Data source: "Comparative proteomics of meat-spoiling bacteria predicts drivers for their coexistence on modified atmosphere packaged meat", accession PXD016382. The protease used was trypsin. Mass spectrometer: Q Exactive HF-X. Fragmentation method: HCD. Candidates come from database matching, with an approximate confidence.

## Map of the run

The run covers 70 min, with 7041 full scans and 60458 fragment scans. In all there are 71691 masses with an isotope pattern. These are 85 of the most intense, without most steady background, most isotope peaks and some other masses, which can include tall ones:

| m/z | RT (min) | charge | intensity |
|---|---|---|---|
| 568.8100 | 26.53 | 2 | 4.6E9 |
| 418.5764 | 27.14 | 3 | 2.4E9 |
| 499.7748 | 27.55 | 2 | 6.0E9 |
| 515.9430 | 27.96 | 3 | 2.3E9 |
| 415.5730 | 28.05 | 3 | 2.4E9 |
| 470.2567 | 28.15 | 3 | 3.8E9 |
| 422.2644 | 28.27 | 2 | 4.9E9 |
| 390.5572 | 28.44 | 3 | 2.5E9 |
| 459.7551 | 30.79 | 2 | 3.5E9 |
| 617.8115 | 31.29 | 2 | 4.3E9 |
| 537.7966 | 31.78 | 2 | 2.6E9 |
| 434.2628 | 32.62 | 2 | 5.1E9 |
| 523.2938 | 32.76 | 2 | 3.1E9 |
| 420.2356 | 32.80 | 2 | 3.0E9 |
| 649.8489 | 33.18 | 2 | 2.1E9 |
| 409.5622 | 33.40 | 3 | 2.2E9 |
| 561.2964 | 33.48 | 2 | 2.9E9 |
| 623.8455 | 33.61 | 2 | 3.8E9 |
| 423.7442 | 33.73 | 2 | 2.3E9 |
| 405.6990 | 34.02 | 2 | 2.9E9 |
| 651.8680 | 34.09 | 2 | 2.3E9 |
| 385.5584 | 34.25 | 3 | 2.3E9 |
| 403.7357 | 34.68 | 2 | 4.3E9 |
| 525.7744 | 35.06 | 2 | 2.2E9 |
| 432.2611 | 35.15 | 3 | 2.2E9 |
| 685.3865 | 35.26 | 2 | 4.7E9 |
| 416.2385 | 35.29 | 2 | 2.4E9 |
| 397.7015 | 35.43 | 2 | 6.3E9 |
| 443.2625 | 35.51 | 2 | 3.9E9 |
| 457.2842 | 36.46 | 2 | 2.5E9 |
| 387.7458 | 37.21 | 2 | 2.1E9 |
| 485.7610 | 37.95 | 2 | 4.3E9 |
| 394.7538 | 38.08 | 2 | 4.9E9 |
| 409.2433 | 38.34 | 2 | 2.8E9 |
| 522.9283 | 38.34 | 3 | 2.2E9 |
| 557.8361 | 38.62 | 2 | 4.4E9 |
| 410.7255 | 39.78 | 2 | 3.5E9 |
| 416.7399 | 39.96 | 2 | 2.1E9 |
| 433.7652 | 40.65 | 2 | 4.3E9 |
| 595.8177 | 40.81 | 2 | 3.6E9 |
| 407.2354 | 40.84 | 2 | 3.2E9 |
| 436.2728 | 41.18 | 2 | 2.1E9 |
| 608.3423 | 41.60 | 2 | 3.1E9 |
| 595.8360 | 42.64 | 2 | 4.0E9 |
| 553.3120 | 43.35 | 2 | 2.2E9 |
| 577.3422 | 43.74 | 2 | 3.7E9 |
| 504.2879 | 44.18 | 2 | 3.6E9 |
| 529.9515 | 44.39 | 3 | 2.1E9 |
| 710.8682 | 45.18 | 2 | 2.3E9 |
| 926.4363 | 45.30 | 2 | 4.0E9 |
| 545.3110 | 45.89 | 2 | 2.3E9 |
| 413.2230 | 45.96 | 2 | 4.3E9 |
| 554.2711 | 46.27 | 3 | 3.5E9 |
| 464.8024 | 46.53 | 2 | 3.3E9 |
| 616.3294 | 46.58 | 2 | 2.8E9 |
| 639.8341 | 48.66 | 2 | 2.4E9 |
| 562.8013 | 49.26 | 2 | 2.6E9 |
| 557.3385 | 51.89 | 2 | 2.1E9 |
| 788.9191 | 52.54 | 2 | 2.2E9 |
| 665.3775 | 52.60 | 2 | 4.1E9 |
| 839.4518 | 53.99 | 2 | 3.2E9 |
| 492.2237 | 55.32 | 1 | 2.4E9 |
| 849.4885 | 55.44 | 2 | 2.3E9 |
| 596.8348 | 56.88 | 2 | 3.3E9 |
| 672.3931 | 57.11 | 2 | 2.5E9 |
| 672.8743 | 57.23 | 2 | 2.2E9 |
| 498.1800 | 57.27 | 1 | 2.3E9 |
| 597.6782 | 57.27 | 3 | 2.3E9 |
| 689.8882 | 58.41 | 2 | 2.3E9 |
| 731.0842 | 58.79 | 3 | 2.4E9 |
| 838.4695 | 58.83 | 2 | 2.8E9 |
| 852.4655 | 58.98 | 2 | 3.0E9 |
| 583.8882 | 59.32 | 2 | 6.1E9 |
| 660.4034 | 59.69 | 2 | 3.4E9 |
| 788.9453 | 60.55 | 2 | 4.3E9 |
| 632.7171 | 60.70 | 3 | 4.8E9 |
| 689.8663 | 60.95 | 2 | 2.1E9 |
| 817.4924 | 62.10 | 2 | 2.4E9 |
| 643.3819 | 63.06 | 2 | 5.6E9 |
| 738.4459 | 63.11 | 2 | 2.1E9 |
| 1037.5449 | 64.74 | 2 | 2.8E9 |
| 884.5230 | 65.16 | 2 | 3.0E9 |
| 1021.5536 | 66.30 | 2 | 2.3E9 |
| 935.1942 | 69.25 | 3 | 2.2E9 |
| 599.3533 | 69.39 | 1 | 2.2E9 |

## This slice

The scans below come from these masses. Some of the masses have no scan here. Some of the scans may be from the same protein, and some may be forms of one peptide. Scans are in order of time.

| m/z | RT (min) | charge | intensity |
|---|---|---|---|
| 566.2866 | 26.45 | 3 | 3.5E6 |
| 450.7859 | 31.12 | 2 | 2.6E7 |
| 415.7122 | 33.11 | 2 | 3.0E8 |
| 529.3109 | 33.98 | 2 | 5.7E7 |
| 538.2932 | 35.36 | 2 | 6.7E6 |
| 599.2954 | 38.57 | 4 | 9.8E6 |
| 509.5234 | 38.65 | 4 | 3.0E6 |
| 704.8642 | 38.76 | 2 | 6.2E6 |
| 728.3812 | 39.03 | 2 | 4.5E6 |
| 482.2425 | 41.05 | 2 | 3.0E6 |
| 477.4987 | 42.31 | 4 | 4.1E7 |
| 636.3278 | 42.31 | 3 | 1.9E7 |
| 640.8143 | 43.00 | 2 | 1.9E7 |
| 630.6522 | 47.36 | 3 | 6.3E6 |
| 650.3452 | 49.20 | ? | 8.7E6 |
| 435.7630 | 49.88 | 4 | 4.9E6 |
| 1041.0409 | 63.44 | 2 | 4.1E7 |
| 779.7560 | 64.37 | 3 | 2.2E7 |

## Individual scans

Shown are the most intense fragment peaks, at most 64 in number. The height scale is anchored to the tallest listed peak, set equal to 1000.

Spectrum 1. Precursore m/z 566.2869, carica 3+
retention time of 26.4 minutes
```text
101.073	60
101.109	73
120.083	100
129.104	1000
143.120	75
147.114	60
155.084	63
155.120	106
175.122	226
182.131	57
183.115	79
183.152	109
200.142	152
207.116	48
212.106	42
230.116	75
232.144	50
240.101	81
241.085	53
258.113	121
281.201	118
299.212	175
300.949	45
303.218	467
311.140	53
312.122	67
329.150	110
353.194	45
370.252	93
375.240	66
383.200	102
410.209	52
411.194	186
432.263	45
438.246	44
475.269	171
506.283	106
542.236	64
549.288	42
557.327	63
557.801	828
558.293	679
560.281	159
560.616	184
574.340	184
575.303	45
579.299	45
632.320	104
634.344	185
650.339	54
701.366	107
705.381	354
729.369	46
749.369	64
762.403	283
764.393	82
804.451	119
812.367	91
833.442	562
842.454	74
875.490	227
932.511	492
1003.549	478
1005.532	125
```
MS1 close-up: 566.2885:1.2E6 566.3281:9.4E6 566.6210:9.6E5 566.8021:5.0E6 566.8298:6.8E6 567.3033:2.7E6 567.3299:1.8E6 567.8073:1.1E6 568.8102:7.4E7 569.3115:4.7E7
Assigned peaks:
147.11	y1 +K
764.39	y7
632.32	y12 2+
749.37	y14 2+ +SF
101.07	a1
560.28	prec-H2O 3+
120.08	imm F
560.62	prec-H2O 3+ isotope
Best hit: QASFNAADKSATQTEK, probability 90%
Protein: Thioredoxin (CNY62_03835, A0A1D2KBJ1)

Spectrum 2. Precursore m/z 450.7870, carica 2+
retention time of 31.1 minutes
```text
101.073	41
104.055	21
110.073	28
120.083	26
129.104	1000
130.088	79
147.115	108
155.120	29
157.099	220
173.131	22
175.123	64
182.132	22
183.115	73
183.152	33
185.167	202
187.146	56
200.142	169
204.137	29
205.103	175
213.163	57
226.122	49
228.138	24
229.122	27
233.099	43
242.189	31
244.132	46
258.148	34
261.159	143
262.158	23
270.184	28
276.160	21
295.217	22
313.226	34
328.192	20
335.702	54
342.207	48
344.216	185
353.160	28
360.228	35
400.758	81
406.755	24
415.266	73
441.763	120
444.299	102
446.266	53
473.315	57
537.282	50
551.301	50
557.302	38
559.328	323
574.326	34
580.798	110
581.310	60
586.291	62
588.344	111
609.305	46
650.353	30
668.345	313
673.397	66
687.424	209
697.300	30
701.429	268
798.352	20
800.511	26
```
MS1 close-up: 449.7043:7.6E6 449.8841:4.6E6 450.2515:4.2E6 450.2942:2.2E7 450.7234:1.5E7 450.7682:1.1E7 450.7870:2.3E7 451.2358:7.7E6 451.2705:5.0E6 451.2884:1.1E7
Assigned peaks:
147.12	y1 +K
261.16	y2 +N
360.23	y3 +V
473.32	y4 +L
588.34	y5 +D
701.43	y6 +I
415.27	y7 2+ +K
200.14	b2 +AK
313.23	b3 +I
129.10	y1-H2O
130.09	y1-NH3
244.13	y2-NH3
406.76	y7-NH3 2+
182.13	b2-H2O
183.12	b2-NH3
295.22	b3-H2O
328.19	internal-DLV
342.21	internal-IDL
Best hit: AKIDLVNK, probability 99%
Protein: 3-deoxy-D-arabino-heptulosonate 7-phosphate synthase chorismate mutase-isozyme 3 (aroX, A0A1D2KA86)

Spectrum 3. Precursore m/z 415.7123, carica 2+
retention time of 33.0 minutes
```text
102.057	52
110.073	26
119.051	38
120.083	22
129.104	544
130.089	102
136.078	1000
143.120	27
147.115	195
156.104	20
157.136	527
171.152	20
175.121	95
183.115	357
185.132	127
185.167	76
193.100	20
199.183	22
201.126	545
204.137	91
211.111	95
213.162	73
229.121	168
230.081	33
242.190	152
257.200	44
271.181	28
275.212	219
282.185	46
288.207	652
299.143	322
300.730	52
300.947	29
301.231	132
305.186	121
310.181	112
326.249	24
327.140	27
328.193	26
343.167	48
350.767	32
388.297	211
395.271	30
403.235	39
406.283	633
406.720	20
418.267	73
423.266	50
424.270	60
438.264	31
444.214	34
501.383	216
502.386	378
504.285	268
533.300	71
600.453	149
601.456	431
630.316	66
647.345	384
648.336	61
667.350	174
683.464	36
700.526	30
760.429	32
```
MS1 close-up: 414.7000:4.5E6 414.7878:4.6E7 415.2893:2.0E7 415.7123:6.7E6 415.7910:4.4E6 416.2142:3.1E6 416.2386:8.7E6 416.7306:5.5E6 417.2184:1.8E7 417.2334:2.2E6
Assigned peaks:
147.12	y1 +K
504.29	y5
667.35	y6 +Y
327.14	b2 +YY
130.09	y1-NH3
299.14	a2
136.08	imm Y
Best hit: YYVGSNK, probability 75%
Protein: DUF5011 domain-containing protein (RAK27_13920, A0AAW9JSH0, Carnobacterium maltaromaticum), if the peptide is right

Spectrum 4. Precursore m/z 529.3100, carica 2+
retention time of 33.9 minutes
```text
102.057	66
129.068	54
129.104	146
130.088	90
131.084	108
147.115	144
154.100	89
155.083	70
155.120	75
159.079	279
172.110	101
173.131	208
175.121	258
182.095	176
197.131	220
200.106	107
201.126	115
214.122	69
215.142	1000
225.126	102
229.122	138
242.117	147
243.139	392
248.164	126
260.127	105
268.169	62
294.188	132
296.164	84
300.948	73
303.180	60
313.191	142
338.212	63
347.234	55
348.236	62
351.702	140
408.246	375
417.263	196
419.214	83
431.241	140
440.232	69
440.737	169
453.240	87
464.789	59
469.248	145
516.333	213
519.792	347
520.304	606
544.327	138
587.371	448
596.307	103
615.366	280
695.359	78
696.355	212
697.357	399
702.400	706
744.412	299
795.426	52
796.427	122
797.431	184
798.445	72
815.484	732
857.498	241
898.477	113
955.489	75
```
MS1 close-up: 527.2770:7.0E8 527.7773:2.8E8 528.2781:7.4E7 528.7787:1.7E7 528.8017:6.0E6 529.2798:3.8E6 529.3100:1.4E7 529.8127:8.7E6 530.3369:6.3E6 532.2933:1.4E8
Assigned peaks:
175.12	y1 +R
417.26	y3 +NK
516.33	y4 +V
587.37	y5 +A
294.19	y5 2+
702.40	y6 +D
351.70	y6 2+
815.48	y7 +L
408.25	y7 2+
464.79	y8 2+ +I
243.14	b2 +EI
225.13	b2-H2O
338.21	b3-H2O
453.24	b4-H2O
102.06	a1
215.14	a2
520.30	prec-H2O 2+
201.13	internal-LD-CO
214.12	internal-VN
229.12	internal-LD
Best hit: EILDAVNKR, probability 99%
Protein: 3-deoxy-D-arabino-heptulosonate 7-phosphate synthase chorismate mutase-isozyme 3 (aroX, A0A1D2KA86)
Probable co-eluting peptide: QAIEALQQR [z=2] - b2 200.11, y2 303.18, b3 313.19, y3 431.24, y4 544.33, y5 615.37, y6 744.41, y7 857.50

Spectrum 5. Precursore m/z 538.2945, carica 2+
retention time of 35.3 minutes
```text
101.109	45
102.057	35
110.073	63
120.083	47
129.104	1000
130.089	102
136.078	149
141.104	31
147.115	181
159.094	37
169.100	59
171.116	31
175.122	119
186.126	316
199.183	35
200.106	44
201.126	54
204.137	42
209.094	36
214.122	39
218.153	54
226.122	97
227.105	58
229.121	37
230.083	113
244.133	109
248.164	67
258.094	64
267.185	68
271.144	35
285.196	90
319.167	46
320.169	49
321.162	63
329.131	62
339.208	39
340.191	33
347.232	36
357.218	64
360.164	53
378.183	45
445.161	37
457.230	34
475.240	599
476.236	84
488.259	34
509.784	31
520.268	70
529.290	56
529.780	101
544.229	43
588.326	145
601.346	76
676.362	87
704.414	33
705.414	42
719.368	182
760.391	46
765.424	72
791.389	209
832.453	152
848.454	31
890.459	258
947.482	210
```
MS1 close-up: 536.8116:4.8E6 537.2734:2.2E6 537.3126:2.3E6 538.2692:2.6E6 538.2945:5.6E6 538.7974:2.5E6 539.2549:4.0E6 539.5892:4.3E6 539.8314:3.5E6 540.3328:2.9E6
Assigned peaks:
147.12	y1 +K
218.15	y2 +A
378.18	y3 +C[Carbamidomethyl]
475.24	y4 +P
588.33	y5 +L
719.37	y6 +M
832.45	y7 +I
947.48	y8 +D
244.13	b2 +KD
357.22	b3 +I
488.26	b4 +M
601.35	b5 +L
129.10	y1-H2O
130.09	y1-NH3
201.13	y2-NH3
457.23	y4-H2O
226.12	b2-H2O
227.11	b2-NH3
339.21	b3-H2O
340.19	b3-NH3
101.11	a1
529.29	prec-H2O 2+
529.78	prec-NH3 2+
329.13	internal-PC[Carbamidomethyl]A
360.16	internal-DIM
Best hit: KDIMLPC[Carbamidomethyl]AK, probability 99%
Protein: 3-deoxy-D-arabino-heptulosonate 7-phosphate synthase chorismate mutase-isozyme 3 (aroX, A0A1D2KA86)

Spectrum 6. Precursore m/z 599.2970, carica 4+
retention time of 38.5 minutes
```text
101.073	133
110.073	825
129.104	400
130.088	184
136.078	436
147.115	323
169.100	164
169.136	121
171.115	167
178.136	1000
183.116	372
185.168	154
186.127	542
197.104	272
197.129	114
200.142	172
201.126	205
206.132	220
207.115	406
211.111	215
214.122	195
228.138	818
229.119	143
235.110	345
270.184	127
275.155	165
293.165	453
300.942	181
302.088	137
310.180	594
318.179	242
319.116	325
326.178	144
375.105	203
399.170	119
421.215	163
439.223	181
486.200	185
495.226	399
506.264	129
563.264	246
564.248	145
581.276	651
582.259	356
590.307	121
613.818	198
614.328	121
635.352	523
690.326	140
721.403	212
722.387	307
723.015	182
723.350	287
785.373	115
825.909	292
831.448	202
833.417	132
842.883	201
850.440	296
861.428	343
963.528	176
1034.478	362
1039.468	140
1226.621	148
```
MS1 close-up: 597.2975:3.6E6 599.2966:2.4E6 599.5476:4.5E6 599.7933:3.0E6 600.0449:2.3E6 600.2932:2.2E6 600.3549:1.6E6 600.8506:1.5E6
Assigned peaks: no assignments
Best hit: no reliable match

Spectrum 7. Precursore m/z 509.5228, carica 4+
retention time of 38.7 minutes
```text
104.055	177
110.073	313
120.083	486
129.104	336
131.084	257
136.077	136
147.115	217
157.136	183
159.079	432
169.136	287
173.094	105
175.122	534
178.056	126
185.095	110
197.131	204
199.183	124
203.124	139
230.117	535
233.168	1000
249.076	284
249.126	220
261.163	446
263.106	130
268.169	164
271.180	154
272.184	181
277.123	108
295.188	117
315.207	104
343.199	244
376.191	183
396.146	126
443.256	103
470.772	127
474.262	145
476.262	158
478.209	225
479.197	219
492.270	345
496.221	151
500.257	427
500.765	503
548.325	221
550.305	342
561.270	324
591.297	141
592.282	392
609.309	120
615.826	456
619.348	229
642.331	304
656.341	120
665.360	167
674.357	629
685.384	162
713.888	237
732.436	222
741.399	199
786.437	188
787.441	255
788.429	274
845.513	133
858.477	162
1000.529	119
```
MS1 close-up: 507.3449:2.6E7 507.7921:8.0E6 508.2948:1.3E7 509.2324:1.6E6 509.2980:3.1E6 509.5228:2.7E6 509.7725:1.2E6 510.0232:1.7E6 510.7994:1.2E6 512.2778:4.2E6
Assigned peaks:
147.12	y1 +K
548.33	y5
685.38	y6 +H
343.20	y6 2+
786.44	y7 +T
443.26	y8 2+ +V
1000.53	y9 +D
500.77	y9 2+
550.31	y10 2+ +V
615.83	y11 2+ +M
665.36	y12 2+ +V
713.89	y13 2+ +P
476.26	y13 3+
496.22	b4
609.31	b5 +L
129.10	y1-H2O
478.21	b4-H2O
479.20	b4-NH3
591.30	b5-H2O
592.28	b5-NH3
230.12	a2
104.06	imm M
110.07	imm H
Best hit: QETHLPVMVDVTHSTGRK, probability 99%
Protein: 3-deoxy-D-arabino-heptulosonate 7-phosphate synthase chorismate mutase-isozyme 3 (aroX, A0A1D2KA86)

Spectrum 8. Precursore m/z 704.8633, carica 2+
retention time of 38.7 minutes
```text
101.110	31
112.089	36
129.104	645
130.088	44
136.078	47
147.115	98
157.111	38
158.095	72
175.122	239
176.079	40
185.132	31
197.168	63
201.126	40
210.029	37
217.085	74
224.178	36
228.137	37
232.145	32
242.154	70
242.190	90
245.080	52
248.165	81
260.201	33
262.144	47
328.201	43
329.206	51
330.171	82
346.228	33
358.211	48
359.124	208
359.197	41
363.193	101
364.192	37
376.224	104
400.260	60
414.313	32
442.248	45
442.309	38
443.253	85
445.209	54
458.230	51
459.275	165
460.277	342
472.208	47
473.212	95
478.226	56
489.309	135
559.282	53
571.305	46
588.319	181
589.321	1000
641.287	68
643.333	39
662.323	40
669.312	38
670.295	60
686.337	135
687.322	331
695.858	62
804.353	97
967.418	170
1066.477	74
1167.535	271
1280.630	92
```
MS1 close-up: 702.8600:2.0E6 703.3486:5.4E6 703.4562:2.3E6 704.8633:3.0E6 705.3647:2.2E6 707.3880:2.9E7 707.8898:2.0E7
Assigned peaks:
147.12	y1 +K
262.14	y2 +D
363.19	y3 +T
478.23	y4 +D
641.29	y5 +Y
804.35	y6 +Y
967.42	y7 +Y
1167.54	y9 +TV
1280.63	y10 +L
242.19	b2 +KL
442.31	b4 +TV
129.10	y1-H2O
130.09	y1-NH3
224.18	b2-H2O
101.11	a1
414.31	a4
695.86	prec-H2O 2+
136.08	imm Y
Best hit: KLTVYYYDTDK, probability 99%
Protein: Thioredoxin (CNY62_03835, A0A1D2KBJ1)

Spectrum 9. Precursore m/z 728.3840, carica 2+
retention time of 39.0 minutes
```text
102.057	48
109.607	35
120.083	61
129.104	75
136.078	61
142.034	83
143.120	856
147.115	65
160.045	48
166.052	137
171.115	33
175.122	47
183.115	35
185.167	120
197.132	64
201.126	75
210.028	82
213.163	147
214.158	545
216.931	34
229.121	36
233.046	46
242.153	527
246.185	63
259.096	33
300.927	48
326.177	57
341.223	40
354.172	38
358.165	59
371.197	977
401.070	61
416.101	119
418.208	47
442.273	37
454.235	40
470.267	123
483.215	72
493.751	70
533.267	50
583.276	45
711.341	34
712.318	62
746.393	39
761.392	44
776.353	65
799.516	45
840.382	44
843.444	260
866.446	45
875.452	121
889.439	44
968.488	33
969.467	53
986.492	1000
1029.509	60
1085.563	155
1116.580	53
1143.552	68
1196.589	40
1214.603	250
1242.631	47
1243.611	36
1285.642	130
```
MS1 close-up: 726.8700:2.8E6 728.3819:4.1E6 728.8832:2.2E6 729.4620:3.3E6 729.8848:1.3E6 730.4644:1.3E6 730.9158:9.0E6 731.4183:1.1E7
Assigned peaks: no assignments
Best hit: unassigned

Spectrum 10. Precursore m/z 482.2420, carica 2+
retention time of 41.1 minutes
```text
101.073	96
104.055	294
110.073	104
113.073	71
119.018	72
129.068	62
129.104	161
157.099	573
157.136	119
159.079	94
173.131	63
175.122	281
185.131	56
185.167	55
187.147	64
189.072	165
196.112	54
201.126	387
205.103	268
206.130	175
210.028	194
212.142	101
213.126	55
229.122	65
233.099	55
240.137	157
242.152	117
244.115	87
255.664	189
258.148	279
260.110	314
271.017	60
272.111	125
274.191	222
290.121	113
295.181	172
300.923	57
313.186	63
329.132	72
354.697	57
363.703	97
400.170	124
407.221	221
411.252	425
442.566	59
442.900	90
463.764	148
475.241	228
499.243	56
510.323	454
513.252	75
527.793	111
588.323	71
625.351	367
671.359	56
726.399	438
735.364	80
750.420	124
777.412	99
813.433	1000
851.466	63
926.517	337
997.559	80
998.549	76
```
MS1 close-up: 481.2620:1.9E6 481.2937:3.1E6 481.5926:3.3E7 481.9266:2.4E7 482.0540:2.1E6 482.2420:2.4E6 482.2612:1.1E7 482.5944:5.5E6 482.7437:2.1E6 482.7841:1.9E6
Assigned peaks:
475.24	y4
588.32	y5 +L
735.36	y6 +M[Oxidation]
229.12	b2 +DI
671.36	y6-CH4SO
201.13	a2
104.06	imm M
Best hit: DIM[Oxidation]LPC[Carbamidomethyl]AK, probability 90%
Protein: 3-deoxy-D-arabino-heptulosonate 7-phosphate synthase chorismate mutase-isozyme 3 (aroX, A0A1D2KA86)

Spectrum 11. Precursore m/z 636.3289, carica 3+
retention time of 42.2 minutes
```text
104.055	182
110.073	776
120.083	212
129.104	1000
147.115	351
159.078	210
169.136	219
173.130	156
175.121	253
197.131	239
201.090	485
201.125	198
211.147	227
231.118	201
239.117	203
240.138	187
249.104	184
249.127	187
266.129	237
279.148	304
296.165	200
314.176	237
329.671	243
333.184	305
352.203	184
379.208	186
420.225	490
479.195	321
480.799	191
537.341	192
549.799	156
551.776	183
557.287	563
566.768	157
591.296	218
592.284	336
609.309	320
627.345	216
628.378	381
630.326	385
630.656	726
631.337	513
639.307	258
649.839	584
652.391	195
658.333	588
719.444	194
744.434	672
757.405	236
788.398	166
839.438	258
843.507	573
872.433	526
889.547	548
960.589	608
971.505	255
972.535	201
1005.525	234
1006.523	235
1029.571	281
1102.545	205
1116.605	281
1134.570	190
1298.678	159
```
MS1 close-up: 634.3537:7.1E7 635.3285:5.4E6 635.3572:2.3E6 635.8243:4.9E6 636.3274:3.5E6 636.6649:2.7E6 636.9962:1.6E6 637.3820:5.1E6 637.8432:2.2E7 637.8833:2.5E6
Against scan 7, this peptide measures about 128.10 Da lighter. The peaks in common include that scan's b5. Shifted by that mass, divided by the ion's charge: scan 7's y5 to 420.23 (y4 here), y6 to 557.29 (y5 here), y6 2+ to 279.15 (y5 2+ here), y7 to 658.33 (y6 here), y8 2+ to 379.21 (y7 2+ here).
Assigned peaks:
175.12	y1 +R
420.23	y4 +STG
557.29	y5 +H
279.15	y5 2+
658.33	y6 +T
329.67	y6 2+
757.41	y7 +V
379.21	y7 2+
872.43	y8 +D
971.51	y9 +V
1102.55	y10 +M
551.78	y10 2+
1298.68	y12 +PV
649.84	y12 2+
609.31	b5
479.20	b4-NH3
591.30	b5-H2O
592.28	b5-NH3
788.40	b7-NH3
630.33	prec-H2O 3+
630.66	prec-NH3 3+
159.08	internal-TG
169.14	internal-PV-CO
173.13	internal-VT-CO
197.13	internal-PV
201.13	internal-VT
211.15	internal-LP
231.12	internal-VM
239.12	internal-TH
314.18	internal-VDV
352.20	internal-THL
104.06	imm M
110.07	imm H
Best hit: QETHLPVMVDVTHSTGR, probability 99%
Protein: 3-deoxy-D-arabino-heptulosonate 7-phosphate synthase chorismate mutase-isozyme 3 (aroX, A0A1D2KA86)

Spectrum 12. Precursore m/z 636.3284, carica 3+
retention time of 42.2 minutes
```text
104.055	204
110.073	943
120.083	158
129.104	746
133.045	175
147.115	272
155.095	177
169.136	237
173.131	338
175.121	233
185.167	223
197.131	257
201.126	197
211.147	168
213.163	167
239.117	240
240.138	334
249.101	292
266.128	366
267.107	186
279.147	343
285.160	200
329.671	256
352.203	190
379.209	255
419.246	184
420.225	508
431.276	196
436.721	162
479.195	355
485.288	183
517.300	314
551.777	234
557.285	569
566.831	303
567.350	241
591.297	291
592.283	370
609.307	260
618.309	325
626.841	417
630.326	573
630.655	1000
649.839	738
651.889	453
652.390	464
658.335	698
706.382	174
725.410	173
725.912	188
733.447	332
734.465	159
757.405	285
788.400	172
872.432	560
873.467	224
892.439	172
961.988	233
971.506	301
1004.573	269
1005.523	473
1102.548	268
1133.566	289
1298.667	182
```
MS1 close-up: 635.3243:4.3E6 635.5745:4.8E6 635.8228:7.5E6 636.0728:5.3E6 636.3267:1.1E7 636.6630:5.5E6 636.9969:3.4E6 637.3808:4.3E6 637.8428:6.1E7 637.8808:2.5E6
The same precursor as scan 11 and at about the same time. The peaks in common include that scan's y7, y7 2+, y8, y9, y10, y10 2+, y12 and y12 2+.
Assigned peaks:
175.12	y1 +R
420.23	y4 +STG
557.29	y5 +H
279.15	y5 2+
658.34	y6 +T
329.67	y6 2+
757.41	y7 +V
379.21	y7 2+
872.43	y8 +D
436.72	y8 2+
971.51	y9 +V
1102.55	y10 +M
551.78	y10 2+
1298.67	y12 +PV
649.84	y12 2+
706.38	y13 2+ +L
609.31	b5
479.20	b4-NH3
591.30	b5-H2O
592.28	b5-NH3
788.40	b7-NH3
630.33	prec-H2O 3+
630.66	prec-NH3 3+
169.14	internal-PV-CO
173.13	internal-VT-CO
197.13	internal-PV
201.13	internal-VT
211.15	internal-LP
239.12	internal-TH
352.20	internal-THL
104.06	imm M
110.07	imm H
Best hit: QETHLPVMVDVTHSTGR, probability 99%
Protein: 3-deoxy-D-arabino-heptulosonate 7-phosphate synthase chorismate mutase-isozyme 3 (aroX, A0A1D2KA86)

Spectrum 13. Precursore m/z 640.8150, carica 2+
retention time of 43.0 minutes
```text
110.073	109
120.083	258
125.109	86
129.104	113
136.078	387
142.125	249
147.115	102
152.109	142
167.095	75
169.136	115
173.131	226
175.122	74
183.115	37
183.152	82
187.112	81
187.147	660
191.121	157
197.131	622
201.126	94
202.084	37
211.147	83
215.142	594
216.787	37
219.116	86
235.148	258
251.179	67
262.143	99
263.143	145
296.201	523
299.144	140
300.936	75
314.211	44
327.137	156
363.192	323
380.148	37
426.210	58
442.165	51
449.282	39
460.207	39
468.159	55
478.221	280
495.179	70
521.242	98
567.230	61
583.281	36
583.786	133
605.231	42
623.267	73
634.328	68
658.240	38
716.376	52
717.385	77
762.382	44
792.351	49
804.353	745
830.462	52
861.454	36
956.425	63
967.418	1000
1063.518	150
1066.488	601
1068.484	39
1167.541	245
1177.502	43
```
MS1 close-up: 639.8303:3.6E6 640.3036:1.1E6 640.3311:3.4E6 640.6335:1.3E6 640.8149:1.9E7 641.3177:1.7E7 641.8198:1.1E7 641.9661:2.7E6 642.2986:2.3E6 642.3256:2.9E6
Relative to scan 8, this peptide measures about 128.10 Da lighter. Shared peaks include scan 8's y1, y2, y3, y4, y6, y7 and y9. Shifted by that mass: that scan's b4 to 314.21 (b3 here).
Assigned peaks:
147.12	y1 +K
262.14	y2 +D
363.19	y3 +T
478.22	y4 +D
804.35	y6 +YY
967.42	y7 +Y
1066.49	y8 +V
1167.54	y9 +T
215.14	b2 +LT
314.21	b3 +V
129.10	y1-H2O
460.21	y4-H2O
197.13	b2-H2O
296.20	b3-H2O
187.15	a2
173.13	internal-TV-CO
183.12	internal-TV-H2O
201.13	internal-TV
235.15	internal-VY-CO
263.14	internal-VY
299.14	internal-YY-CO
327.14	internal-YY
380.15	internal-YDT
426.21	internal-VYY
442.17	internal-YYD
495.18	internal-YDTD
605.23	internal-YYYD
136.08	imm Y
Best hit: LTVYYYDTDK, probability 99%
Protein: Thioredoxin (CNY62_03835, A0A1D2KBJ1)

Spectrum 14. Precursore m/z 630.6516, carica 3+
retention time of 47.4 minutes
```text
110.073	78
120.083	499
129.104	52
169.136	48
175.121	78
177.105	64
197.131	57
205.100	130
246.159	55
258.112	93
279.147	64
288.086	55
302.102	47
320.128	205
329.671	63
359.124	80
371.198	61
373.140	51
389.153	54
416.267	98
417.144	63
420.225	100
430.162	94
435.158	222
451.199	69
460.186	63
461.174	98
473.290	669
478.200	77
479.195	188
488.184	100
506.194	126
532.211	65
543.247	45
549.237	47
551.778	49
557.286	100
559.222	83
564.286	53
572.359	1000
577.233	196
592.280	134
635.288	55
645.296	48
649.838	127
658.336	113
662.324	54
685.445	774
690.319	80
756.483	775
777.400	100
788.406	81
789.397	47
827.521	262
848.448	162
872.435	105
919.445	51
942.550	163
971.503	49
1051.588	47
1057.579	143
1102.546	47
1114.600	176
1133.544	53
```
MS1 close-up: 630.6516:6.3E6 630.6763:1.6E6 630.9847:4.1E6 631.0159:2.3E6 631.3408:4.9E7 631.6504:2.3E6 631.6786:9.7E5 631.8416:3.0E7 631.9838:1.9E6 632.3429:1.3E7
Compared with scan 12, the neutral mass is about 17.03 Da lighter. Shared peaks include that scan's y5 2+, y6, y6 2+, y8, y9, y10, y10 2+ and y12 2+. Shifted by that mass: that scan's b5 to 592.28.
Assigned peaks:
175.12	y1 +R
420.23	y4 +STG
557.29	y5 +H
279.15	y5 2+
658.34	y6 +T
329.67	y6 2+
872.44	y8 +DV
971.50	y9 +V
1102.55	y10 +M
551.78	y10 2+
649.84	y12 2+ +PV
479.20	b4
592.28	b5 +L
788.41	b7 +PV
919.45	b8 +M
1133.54	b10 +VD
451.20	a4
564.29	a5
110.07	imm H
Best hit: [Gln->pyro-Glu]-QETHLPVMVDVTHSTGR, probability 99%
Protein: 3-deoxy-D-arabino-heptulosonate 7-phosphate synthase chorismate mutase-isozyme 3 (aroX, A0A1D2KA86)
Probable co-eluting peptide: FGDDAAIVGGIAR [z=2] - b2 205.10, y2 246.16, b3 320.13, y4 416.27, b4 435.16, y5 473.29, b5 506.19, y6 572.36, b6 577.23, y7 685.45, b7 690.32, y8 756.48, y9 827.52, y10 942.55, y11 1057.58, y12 1114.60

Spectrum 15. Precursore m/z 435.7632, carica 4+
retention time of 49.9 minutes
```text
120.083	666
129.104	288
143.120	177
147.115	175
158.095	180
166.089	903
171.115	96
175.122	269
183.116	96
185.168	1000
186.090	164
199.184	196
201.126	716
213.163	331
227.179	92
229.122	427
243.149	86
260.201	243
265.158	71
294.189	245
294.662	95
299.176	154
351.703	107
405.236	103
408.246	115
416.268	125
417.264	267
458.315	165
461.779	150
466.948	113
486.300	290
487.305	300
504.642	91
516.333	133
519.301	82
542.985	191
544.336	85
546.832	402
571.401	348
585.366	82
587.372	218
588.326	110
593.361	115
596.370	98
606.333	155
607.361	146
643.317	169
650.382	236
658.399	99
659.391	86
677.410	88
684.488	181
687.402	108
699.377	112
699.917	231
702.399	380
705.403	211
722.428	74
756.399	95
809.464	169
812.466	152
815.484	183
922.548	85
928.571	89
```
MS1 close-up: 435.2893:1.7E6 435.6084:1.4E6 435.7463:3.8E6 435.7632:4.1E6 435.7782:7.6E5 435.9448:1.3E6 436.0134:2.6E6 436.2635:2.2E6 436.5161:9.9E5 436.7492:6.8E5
Compared with scan 4, this peptide measures about 682.42 Da heavier. Recurring here: scan 4's y3, y4, y5, y5 2+, y6, y6 2+, y7 and y7 2+.
Assigned peaks:
175.12	y1 +R
417.26	y3 +NK
516.33	y4 +V
587.37	y5 +A
294.19	y5 2+
702.40	y6 +D
351.70	y6 2+
815.48	y7 +L
408.25	y7 2+
928.57	y8 +I
593.36	y10 2+ +KE
650.38	y11 2+ +N
699.92	y12 2+ +V
466.95	y12 3+
504.64	y13 3+ +L
542.99	y14 3+ +D
229.12	b2 +ID
812.47	b7
158.10	y1-NH3
201.13	a2
Best hit: IDLVNKEILDAVNKR, probability 99%
Protein: 3-deoxy-D-arabino-heptulosonate 7-phosphate synthase chorismate mutase-isozyme 3 (aroX, A0A1D2KA86)
Probable co-eluting peptide: LVGIISHVPELK [z=3] - y1 147.12, b2 213.16, y2 260.20, y4 486.30, y5 585.37, y6 722.43, y7 809.46, y8 922.55

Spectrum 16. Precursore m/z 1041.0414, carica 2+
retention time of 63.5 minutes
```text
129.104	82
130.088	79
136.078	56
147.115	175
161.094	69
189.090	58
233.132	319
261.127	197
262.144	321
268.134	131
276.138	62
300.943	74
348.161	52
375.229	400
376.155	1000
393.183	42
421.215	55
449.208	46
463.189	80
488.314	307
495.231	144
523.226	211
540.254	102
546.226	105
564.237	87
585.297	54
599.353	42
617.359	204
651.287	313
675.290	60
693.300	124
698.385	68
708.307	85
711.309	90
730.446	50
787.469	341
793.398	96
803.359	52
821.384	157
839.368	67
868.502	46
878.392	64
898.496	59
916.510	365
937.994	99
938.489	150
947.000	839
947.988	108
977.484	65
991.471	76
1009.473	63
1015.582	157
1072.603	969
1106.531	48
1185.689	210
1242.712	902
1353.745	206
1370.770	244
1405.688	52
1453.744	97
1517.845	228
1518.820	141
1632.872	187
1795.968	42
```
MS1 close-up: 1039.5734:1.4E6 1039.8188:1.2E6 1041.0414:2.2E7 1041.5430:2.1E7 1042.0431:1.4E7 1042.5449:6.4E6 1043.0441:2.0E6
Assigned peaks:
147.12	y1 +K
262.14	y2 +D
375.23	y3 +L
488.31	y4 +I
617.36	y5 +E
730.45	y6 +L
787.47	y7 +G
916.51	y8 +E
1015.58	y9 +V
1072.60	y10 +G
1185.69	y11 +L
1242.71	y12 +G
1370.77	y13 +Q
1517.85	y14 +F
1632.87	y15 +D
947.00	y17 2+ +PY
189.09	b2 +TS
449.21	b4 +PY
564.24	b5 +D
711.31	b6 +F
839.37	b7 +Q
1009.47	b9 +GL
129.10	y1-H2O
130.09	y1-NH3
599.35	y5-H2O
898.50	y8-H2O
1353.75	y13-NH3
937.99	y17-H2O 2+
938.49	y17-NH3 2+
268.13	b3-H2O
546.23	b5-H2O
693.30	b6-H2O
991.47	b9-H2O
161.09	a2
421.22	a4
233.13	internal-PY-CO
261.13	internal-PY
276.14	internal-FQ
348.16	internal-SPY
376.16	internal-PYD
463.19	internal-SPYD
523.23	internal-PYDF
651.29	internal-PYDFQ
708.31	internal-PYDFQG
136.08	imm Y
Best hit: TSPYDFQGLGVEGLEILDK, probability 99%
Protein: 3-deoxy-D-arabino-heptulosonate 7-phosphate synthase chorismate mutase-isozyme 3 (aroX, A0A1D2KA86)

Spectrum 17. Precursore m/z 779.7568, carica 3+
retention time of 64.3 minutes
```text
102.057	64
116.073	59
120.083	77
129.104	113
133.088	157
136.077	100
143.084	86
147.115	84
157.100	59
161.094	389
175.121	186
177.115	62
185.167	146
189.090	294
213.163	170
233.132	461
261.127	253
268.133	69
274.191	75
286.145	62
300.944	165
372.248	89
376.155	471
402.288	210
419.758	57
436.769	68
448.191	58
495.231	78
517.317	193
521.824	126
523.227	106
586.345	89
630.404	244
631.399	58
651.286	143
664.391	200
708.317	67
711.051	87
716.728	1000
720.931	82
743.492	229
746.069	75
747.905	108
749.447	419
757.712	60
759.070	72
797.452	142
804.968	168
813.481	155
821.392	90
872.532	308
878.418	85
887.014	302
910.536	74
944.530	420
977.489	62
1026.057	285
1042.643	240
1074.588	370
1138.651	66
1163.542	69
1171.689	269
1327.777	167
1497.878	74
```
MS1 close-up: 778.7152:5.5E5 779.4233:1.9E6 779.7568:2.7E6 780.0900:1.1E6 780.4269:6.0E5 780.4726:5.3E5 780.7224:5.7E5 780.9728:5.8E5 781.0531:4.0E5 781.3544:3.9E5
Assigned peaks:
175.12	y1 +R
274.19	y2 +V
402.29	y3 +K
517.32	y4 +D
630.40	y5 +L
743.49	y6 +I
372.25	y6 2+
872.53	y7 +E
436.77	y7 2+
1042.64	y9 +GL
521.82	y9 2+
1171.69	y10 +E
586.35	y10 2+
1327.78	y12 +GV
664.39	y12 2+
720.93	y13 2+ +L
1497.88	y14 +G
749.45	y14 2+
813.48	y15 2+ +Q
887.01	y16 2+ +F
944.53	y17 2+ +D
1026.06	y18 2+ +Y
1074.59	y19 2+ +P
716.73	y19 3+
189.09	b2 +TS
286.15	b3 +P
804.97	y15-NH3 2+
268.13	b3-H2O
161.09	a2
129.10	internal-GV-CO
157.10	internal-GV
233.13	internal-PY-CO
261.13	internal-PY
376.16	internal-PYD
448.19	internal-DFQG
523.23	internal-PYDF
651.29	internal-PYDFQ
102.06	imm E
120.08	imm F
136.08	imm Y
Best hit: TSPYDFQGLGVEGLEILDKVR at M+1, probability 99%
Protein: 3-deoxy-D-arabino-heptulosonate 7-phosphate synthase chorismate mutase-isozyme 3 (aroX, A0A1D2KA86)

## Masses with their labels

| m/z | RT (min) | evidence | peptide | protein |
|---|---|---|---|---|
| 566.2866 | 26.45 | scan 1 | QASFNAADKSATQTEK | Thioredoxin (A0A1D2KBJ1) |
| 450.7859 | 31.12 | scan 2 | AKIDLVNK | aroX |
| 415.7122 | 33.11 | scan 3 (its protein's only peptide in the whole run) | YYVGSNK (uncertain) | DUF5011 domain-containing protein (A0AAW9JSH0), if the peptide is right (rests on one peptide) |
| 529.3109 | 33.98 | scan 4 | EILDAVNKR | aroX |
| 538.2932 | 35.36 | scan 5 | KDIMLPC[Carbamidomethyl]AK | aroX |
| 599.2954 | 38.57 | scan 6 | unknown | - |
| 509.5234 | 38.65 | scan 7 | QETHLPVMVDVTHSTGRK | aroX |
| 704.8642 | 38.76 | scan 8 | KLTVYYYDTDK | Thioredoxin (A0A1D2KBJ1) |
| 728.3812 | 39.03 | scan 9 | unknown | - |
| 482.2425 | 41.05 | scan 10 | DIM[Oxidation]LPC[Carbamidomethyl]AK | aroX |
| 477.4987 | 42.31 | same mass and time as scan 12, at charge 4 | QETHLPVMVDVTHSTGR | aroX |
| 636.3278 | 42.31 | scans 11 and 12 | QETHLPVMVDVTHSTGR | aroX |
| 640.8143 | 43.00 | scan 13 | LTVYYYDTDK | Thioredoxin (A0A1D2KBJ1) |
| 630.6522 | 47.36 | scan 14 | [Gln->pyro-Glu]-QETHLPVMVDVTHSTGR | aroX |
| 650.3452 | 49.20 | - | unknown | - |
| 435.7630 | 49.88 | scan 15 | IDLVNKEILDAVNKR | aroX |
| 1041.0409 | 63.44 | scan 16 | TSPYDFQGLGVEGLEILDK | aroX |
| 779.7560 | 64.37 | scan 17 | TSPYDFQGLGVEGLEILDKVR at M+1 | aroX |

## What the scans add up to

- Scans 1, 8 and 13: 3 peptides of Thioredoxin (CNY62_03835, A0A1D2KBJ1). These scans cover residues 83-93 and 126-141 of its 149 residues.
- Scans 2, 4, 5, 7, 10, 11, 12, 14, 15, 16 and 17: 9 peptides of 3-deoxy-D-arabino-heptulosonate 7-phosphate synthase chorismate mutase-isozyme 3 (aroX, A0A1D2KA86). These scans cover residues 11-27, 158-178 and 284-309 of its 356 residues.